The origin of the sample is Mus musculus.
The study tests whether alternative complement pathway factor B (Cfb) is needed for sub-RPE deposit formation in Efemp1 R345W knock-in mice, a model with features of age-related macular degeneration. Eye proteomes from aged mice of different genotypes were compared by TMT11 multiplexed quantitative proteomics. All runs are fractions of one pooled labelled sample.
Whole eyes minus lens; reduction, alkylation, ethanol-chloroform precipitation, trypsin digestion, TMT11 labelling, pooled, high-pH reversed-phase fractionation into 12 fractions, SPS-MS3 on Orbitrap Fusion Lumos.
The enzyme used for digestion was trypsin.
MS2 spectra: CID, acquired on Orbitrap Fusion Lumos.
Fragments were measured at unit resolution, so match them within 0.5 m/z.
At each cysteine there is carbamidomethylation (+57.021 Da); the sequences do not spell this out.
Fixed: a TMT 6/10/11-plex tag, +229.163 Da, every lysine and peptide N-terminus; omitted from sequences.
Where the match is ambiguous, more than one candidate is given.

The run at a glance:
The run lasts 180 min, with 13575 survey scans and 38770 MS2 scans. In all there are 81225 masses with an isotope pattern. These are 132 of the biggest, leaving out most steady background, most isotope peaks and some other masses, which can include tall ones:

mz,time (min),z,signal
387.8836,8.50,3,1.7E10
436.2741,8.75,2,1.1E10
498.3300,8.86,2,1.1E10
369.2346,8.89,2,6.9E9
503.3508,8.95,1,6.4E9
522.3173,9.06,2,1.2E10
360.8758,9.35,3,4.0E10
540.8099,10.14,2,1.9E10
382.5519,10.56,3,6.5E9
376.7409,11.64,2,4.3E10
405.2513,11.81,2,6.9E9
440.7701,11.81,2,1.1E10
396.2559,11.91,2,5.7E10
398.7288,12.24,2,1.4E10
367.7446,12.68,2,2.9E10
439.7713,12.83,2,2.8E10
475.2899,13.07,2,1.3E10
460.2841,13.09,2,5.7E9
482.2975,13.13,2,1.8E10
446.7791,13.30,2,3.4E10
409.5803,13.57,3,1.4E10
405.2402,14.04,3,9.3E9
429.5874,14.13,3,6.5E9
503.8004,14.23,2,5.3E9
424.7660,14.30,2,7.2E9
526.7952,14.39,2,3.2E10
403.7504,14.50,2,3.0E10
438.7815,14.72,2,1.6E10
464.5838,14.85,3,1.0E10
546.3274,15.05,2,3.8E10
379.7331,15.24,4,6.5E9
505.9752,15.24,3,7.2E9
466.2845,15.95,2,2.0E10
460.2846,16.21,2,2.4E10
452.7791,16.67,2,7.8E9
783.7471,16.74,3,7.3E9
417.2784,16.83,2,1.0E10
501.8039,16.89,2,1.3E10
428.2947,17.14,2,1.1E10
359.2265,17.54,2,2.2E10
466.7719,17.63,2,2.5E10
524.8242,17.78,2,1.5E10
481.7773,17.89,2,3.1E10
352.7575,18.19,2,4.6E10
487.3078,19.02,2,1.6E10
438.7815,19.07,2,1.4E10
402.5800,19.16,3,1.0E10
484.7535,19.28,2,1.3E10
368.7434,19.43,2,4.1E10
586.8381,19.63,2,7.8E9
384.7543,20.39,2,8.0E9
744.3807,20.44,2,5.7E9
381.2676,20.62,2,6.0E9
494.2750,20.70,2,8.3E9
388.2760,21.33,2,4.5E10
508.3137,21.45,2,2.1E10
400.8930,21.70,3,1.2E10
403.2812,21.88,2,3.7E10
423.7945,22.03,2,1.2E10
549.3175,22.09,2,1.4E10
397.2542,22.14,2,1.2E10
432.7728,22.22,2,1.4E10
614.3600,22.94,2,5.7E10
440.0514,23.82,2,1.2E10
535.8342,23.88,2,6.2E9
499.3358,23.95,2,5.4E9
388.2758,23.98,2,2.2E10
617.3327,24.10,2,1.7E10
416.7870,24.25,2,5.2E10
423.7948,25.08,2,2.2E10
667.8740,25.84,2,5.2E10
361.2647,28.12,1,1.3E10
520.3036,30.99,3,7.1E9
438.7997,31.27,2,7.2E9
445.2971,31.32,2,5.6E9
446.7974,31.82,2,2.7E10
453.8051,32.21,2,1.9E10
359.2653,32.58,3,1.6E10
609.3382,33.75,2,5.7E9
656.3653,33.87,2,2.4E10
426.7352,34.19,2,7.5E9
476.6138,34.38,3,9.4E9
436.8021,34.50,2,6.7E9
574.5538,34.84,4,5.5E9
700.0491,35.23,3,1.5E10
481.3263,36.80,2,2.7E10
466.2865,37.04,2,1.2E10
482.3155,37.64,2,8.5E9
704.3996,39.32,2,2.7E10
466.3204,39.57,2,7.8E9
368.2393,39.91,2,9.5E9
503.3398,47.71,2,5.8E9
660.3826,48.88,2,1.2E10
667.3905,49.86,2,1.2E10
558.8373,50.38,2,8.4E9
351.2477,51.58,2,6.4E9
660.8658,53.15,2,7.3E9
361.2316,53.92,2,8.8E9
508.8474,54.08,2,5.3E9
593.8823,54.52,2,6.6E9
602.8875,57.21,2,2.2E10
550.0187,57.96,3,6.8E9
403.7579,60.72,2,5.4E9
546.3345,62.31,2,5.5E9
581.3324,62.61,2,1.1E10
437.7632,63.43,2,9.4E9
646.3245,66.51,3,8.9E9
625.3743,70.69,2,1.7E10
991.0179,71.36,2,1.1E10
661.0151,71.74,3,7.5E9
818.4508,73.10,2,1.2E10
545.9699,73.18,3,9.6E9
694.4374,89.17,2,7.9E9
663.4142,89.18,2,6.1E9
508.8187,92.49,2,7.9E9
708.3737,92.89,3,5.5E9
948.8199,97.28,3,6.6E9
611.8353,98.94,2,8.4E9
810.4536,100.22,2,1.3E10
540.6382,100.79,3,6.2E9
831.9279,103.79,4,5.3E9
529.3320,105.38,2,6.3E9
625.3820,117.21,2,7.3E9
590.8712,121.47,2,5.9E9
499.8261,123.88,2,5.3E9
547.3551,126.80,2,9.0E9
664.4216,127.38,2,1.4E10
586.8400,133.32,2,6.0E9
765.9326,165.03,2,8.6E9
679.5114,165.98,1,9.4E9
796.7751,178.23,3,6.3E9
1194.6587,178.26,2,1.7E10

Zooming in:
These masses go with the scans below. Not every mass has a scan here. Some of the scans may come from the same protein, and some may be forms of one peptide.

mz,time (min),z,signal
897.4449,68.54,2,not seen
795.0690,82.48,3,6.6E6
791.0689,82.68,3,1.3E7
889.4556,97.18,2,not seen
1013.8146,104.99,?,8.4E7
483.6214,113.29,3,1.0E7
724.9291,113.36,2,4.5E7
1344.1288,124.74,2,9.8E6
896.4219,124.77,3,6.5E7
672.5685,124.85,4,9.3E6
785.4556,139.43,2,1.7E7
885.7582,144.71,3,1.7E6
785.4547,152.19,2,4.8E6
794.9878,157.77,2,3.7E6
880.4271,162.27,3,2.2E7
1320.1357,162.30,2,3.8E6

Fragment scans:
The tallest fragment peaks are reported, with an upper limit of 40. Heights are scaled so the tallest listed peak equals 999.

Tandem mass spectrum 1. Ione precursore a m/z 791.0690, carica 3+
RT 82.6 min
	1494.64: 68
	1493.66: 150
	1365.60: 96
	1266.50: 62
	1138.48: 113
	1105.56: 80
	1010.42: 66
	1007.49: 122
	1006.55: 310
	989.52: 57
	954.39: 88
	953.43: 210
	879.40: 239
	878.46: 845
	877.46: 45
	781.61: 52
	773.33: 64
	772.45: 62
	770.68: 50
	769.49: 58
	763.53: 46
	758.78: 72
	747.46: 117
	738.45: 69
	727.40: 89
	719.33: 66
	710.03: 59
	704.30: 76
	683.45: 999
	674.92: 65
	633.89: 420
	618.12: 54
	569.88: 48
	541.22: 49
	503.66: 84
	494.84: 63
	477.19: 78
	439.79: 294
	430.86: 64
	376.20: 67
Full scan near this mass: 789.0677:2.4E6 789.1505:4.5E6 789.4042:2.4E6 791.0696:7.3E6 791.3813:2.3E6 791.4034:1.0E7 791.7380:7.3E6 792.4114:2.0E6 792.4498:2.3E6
Peak labels:
376.20,y1 +K
878.46,y5
439.79,y5++
1006.55,y6 +Q
503.66,y6++
1105.56,y7 +V
710.03,y10++ +GQQ
877.46,y13++ +TAY
618.12,b4
719.33,b5 +T
953.43,b7 +AY
477.19,b7++
1010.42,b8 +G
1138.48,b9 +Q
569.88,b9++
1266.50,b10 +Q
633.89,b10++
1365.60,b11 +V
683.45,b11++
1493.66,b12 +Q
747.46,b12++
763.53,y4-H2O
772.45,b6-H2O
773.33,b6-NH3
738.45,b12-H2O++
879.40,y5 isotope
954.39,b7 isotope
1007.49,y6 isotope
1494.64,b12 isotope
Best hit: SEGDTAYGQQVQPNTW[+3.9949]K, 85%; or something unlisted, 15%
Source protein: Lipoma-preferred partner homolog (Lpp, Q8BFW7)

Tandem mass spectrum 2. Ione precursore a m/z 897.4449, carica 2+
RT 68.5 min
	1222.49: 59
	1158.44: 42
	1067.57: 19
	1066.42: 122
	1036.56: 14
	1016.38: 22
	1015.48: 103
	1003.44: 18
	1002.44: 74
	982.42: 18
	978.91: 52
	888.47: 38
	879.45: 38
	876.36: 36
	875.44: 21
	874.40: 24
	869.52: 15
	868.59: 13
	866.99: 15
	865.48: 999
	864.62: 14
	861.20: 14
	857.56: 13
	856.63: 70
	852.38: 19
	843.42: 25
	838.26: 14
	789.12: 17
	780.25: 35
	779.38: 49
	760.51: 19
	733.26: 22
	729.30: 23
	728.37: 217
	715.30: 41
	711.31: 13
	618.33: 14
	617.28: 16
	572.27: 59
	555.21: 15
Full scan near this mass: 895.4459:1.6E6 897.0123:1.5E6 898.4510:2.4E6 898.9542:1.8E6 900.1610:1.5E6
Peak labels:
572.27,y5
728.37,y7 +GV
843.42,y8 +D
1015.48,y10 +TA
779.38,b5
1066.42,b8 +TAD
1222.49,b10 +GV
888.47,precursor-H2O++
729.30,y7 isotope
1016.38,y10 isotope
1067.57,b8 isotope
Best hit: SSLM[+15.9949]DTADGVPVNSR, 90%
Source protein: Disco-interacting protein 2 homolog B (Dip2b, Q3UH60)

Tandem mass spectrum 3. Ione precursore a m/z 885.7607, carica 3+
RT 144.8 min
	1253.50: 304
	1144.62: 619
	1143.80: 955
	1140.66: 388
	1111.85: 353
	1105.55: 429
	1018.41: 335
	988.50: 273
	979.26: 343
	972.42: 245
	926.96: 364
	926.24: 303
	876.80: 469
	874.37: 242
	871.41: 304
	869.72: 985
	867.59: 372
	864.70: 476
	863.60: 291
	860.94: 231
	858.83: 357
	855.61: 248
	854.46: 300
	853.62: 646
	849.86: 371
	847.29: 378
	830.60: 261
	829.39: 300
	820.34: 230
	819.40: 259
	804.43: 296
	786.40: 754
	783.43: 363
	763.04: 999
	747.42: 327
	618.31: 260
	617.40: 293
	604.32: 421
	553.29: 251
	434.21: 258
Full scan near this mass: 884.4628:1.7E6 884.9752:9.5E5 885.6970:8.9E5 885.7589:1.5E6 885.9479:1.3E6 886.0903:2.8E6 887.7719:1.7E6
Peak labels:
747.42,y4
1105.55,y8
553.29,y8++
617.40,y9++ +Q
786.40,b5
988.50,b6 +W[+15.9949]
804.43,b12++
1140.66,b18++
Best hit: DNLTLW[+15.9949]TSDMQGDGEEQNK, 20%; or DNLTLWTSDM[+15.9949]QGDGEEQNK, 15%; or something unlisted, 65%
Too few site-determining ions to place the modification firmly.
Source protein: 14-3-3 protein epsilon (Ywhae, P62259), if the peptide is right

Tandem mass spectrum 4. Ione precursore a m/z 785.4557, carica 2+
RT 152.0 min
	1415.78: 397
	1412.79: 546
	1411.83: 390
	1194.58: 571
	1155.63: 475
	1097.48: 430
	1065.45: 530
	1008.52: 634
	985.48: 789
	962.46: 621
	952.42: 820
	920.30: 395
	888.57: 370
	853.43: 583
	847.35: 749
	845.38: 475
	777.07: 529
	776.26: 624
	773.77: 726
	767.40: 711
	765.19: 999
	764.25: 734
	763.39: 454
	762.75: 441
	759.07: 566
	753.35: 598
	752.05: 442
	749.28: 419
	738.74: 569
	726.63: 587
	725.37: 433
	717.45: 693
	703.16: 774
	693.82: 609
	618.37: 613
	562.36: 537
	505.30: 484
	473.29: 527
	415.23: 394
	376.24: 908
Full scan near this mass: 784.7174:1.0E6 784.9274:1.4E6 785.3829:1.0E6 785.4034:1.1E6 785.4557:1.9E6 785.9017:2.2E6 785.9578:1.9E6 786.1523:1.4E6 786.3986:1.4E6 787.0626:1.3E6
Peak labels:
376.24,y1 +K
505.30,y2 +E
618.37,y3 +I
717.45,y4 +V
845.38,y5 +Q
1008.52,y6 +Y
1155.63,y7 +F
415.23,b2 +NA
562.36,b3 +F
725.37,b4 +Y
853.43,b5 +Q
952.42,b6 +V
1194.58,b8 +IE
776.26,precursor-H2O++
Best hit: NAFYQVIEK, 99%
Source protein: Telomerase-binding protein EST1A (Smg6, P61406)

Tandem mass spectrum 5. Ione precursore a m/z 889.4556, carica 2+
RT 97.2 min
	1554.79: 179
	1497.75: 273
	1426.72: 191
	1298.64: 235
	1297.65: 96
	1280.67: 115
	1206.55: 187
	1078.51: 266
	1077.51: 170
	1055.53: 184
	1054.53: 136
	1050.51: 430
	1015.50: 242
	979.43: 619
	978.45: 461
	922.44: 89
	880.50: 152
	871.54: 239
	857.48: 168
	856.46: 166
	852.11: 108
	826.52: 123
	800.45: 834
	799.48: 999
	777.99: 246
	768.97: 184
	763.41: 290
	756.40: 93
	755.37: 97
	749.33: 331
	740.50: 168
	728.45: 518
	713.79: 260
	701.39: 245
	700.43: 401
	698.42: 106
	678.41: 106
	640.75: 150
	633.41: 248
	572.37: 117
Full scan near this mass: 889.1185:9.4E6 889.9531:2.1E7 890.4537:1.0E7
Against scan 2, the neutral mass is about 15.98 Da lighter. Recurring here: scan 2's y5, y7 and y10. Shifted by that mass: scan 2's b5 to 763.41, b8 to 1050.51, b10 to 1206.55.
Peak labels:
572.37,y5
728.45,y7 +GV
1015.50,y10 +TAD
763.41,b5
1050.51,b8 +TAD
1206.55,b10 +GV
826.52,y8-NH3
880.50,precursor-H2O++
Best hit: SSLMDTADGVPVNSR, 60%; or something unlisted, 40%
Source protein: Disco-interacting protein 2 homolog B (Dip2b, Q3UH60), if the peptide is right

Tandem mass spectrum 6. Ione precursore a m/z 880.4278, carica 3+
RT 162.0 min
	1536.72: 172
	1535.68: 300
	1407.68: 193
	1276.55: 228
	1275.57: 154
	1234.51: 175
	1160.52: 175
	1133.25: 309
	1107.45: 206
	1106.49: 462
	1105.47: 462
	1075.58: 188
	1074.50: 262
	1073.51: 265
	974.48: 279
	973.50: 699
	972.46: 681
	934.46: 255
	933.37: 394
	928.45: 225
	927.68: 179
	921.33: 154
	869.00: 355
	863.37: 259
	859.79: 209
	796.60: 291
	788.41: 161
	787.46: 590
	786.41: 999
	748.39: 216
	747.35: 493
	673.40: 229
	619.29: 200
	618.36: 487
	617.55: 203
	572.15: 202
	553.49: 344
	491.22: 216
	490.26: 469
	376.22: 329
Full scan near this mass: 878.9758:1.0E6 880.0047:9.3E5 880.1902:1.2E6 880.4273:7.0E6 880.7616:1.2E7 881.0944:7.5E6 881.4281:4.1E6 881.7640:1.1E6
Peak labels:
376.22,y1 +K
490.26,y2 +N
618.36,y3 +Q
747.35,y4 +E
933.37,y6 +GE
1105.47,y8 +GD
553.49,y8++
617.55,y9++ +Q
927.68,y14++
572.15,b3 +DNL
673.40,b4 +T
786.41,b5 +L
972.46,b6 +W
1073.51,b7 +T
1160.52,b8 +S
1275.57,b9 +D
796.60,b12++ +MQG
619.29,y3 isotope
748.39,y4 isotope
787.46,b5 isotope
934.46,y6 isotope
Best hit: DNLTLWTSDMQGDGEEQNK, 99%
Source protein: 14-3-3 protein epsilon (Ywhae, P62259)

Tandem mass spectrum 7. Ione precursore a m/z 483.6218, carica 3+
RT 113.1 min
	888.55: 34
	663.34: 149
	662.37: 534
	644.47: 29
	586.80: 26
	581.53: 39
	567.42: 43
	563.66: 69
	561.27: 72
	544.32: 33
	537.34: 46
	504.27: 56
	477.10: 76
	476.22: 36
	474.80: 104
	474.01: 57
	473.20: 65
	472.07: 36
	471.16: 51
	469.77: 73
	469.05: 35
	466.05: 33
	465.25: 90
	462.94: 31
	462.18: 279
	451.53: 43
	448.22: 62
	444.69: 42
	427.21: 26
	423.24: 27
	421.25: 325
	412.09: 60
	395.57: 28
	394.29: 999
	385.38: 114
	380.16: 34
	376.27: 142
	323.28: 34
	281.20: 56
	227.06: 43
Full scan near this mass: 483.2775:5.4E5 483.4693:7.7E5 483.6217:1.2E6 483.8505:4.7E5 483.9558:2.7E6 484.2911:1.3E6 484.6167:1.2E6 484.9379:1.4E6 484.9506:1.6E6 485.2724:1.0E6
Peak labels:
376.27,y1 +K
504.27,y2 +Q
281.20,y3++ +G
394.29,y5++ +PE
476.22,b2 +VF
662.37,b4 +SV
380.16,b5++ +P
888.55,b6 +E
444.69,b6++
473.20,b7++ +G
537.34,b8++ +Q
544.32,y3-NH3
385.38,y5-H2O++
448.22,a2
663.34,b4 isotope
Best hit: VFSVPEGQK, 99%
Source protein: WD repeat domain phosphoinositide-interacting protein 1 (Wipi1, Q8R3E3)

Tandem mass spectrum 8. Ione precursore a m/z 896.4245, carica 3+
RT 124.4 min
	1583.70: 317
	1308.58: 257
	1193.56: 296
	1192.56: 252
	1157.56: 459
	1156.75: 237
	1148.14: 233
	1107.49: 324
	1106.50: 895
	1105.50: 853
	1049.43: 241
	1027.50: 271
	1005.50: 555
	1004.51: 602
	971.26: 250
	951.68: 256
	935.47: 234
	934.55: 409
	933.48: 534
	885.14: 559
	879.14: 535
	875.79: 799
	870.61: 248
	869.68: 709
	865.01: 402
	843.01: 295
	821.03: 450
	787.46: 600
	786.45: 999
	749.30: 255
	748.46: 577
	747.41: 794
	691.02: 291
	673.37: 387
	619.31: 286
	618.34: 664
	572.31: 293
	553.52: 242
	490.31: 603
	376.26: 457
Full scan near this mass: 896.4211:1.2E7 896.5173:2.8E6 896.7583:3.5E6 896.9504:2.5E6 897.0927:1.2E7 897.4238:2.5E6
Against scan 6, the neutral mass is about 47.99 Da heavier. Shared peaks include scan 6's b4, b5, y1, y2, y3, y4, y6 and y8. Shifted by that mass, divided by the ion's charge: scan 6's y14++ to 951.68.
Peak labels:
376.26,y1 +K
490.31,y2 +N
618.34,y3 +Q
747.41,y4 +E
933.48,y6 +GE
1105.50,y8 +GD
691.02,y10++ +M[+15.9949]Q
951.68,y14++
572.31,b3 +DNL
673.37,b4 +T
786.45,b5 +L
1004.51,b6 +W[+31.9898]
1192.56,b8 +TS
971.26,b15++
1156.75,b18++ +EQN
1049.43,y16-H2O++
553.52,y8++ or b7++
619.31,y3 isotope
787.46,b5 isotope
934.55,y6 isotope
Best hit: DNLTLW[+31.9898]TSDM[+15.9949]QGDGEEQNK, 90%
Source protein: 14-3-3 protein epsilon (Ywhae, P62259)

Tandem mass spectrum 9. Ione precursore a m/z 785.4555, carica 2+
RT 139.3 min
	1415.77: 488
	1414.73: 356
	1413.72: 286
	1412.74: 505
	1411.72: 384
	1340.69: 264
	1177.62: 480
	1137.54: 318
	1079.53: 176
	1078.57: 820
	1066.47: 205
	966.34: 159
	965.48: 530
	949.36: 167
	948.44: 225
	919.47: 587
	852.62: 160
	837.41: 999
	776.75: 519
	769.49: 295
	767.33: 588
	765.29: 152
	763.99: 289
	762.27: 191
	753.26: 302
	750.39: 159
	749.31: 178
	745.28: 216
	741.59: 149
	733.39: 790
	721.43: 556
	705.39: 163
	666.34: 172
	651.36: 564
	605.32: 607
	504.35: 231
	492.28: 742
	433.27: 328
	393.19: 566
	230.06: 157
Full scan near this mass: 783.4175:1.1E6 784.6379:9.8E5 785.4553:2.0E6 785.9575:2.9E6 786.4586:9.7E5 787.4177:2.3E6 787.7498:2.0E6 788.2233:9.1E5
Peak labels:
433.27,y2 +GK
504.35,y3 +A
651.36,y4 +F
837.41,y6 +GE
965.48,y7 +Q
1078.57,y8 +L
1177.62,y9 +V
393.19,b1 +Y
492.28,b2 +V
605.32,b3 +L
733.39,b4 +Q
919.47,b6 +GE
1066.47,b7 +F
1137.54,b8 +A
948.44,y7-NH3
705.39,a4
776.75,precursor-H2O++
949.36,y7-NH3 isotope
966.34,y7 isotope
1079.53,y8 isotope
Best hit: YVLQGEFAGK, 99%
Source protein: Cadherin-5 (Cdh5, P55284)

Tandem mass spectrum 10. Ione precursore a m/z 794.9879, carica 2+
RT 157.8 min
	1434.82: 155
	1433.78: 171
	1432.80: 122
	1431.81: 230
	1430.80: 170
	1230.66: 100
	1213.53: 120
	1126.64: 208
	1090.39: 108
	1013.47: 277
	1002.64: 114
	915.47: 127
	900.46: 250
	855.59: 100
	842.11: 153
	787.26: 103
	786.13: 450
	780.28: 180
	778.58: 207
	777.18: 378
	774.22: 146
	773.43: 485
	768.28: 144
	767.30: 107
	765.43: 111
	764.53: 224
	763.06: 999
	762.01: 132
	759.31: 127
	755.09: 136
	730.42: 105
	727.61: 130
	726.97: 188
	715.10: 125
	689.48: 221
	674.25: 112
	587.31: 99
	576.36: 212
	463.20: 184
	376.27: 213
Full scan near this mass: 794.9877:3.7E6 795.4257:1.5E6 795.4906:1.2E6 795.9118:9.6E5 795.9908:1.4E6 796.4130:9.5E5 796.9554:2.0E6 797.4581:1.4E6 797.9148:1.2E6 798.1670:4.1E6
Peak labels:
376.27,y1 +K
463.20,y2 +S
576.36,y3 +L
689.48,y4 +L
915.47,y6 +LL
1002.64,y7 +S
1230.66,y9 +NN
587.31,b3 +ENN
674.25,b4 +S
900.46,b6 +LL
1013.47,b7 +L
1126.64,b8 +L
1213.53,b9 +S
786.13,precursor-H2O++
Best hit: ENNSLLLLSK, 99%
Source protein: Biorientation of chromosomes in cell division protein 1-like 1 (Bod1l, E9Q6J5)

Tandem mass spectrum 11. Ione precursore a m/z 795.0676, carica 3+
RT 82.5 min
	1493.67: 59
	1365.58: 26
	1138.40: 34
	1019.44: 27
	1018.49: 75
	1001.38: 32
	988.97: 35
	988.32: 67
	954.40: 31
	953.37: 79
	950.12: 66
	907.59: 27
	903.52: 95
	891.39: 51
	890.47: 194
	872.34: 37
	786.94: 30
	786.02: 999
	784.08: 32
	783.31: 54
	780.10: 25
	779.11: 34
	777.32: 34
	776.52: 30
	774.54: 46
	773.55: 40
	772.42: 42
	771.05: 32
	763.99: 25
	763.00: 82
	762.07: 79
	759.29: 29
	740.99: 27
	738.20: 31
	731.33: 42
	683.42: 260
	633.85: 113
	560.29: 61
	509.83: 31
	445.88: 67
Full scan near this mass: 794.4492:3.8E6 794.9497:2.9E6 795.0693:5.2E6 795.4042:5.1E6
Peak labels:
890.47,y5
445.88,y5++
1018.49,y6 +Q
509.83,y6++
953.37,b7
1138.40,b9 +GQ
633.85,b10++ +Q
1365.58,b11 +V
683.42,b11++
1493.67,b12 +Q
903.52,b15++ +PNT
560.29,y2-H2O
872.34,y5-H2O
1001.38,y6-NH3
891.39,y5 isotope
954.40,b7 isotope
1019.44,y6 isotope
Best hit: SEGDTAYGQQVQPNTW[+15.9949]K, 25%; or SEGDTAYGQQVQP[+15.9949]NTWK, 15%; or something unlisted, 60%
Too few site-determining ions to place the modification firmly.
Source protein: Lipoma-preferred partner homolog (Lpp, Q8BFW7), if the peptide is right

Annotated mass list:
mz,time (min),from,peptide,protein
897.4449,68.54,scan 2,SSLM[+15.9949]DTADGVPVNSR,Dip2b
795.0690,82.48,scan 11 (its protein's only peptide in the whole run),SEGDTAYGQQVQPNTW[+15.9949]K (only a guess),"Lpp, if the peptide is right (rests on one peptide)"
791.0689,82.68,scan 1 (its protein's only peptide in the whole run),SEGDTAYGQQVQPNTW[+3.9949]K,Lpp (rests on one peptide)
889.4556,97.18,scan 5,SSLMDTADGVPVNSR (uncertain),"Dip2b, if the peptide is right"
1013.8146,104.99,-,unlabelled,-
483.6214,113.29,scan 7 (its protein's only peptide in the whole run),VFSVPEGQK,Wipi1 (rests on one peptide)
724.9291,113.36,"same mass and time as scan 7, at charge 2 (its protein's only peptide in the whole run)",VFSVPEGQK,Wipi1 (rests on one peptide)
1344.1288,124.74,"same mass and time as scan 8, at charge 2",DNLTLW[+31.9898]TSDM[+15.9949]QGDGEEQNK,Ywhae
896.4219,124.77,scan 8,DNLTLW[+31.9898]TSDM[+15.9949]QGDGEEQNK,Ywhae
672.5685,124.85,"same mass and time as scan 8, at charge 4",DNLTLW[+31.9898]TSDM[+15.9949]QGDGEEQNK,Ywhae
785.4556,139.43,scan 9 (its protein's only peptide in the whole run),YVLQGEFAGK,Cdh5 (rests on one peptide)
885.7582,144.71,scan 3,DNLTLW[+15.9949]TSDMQGDGEEQNK (only a guess),"Ywhae, if the peptide is right"
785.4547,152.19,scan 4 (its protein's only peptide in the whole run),NAFYQVIEK,Smg6 (rests on one peptide)
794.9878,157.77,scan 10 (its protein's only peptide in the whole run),ENNSLLLLSK,Bod1l (rests on one peptide)
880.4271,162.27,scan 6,DNLTLWTSDMQGDGEEQNK,Ywhae
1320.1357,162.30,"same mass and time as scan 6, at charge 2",DNLTLWTSDMQGDGEEQNK,Ywhae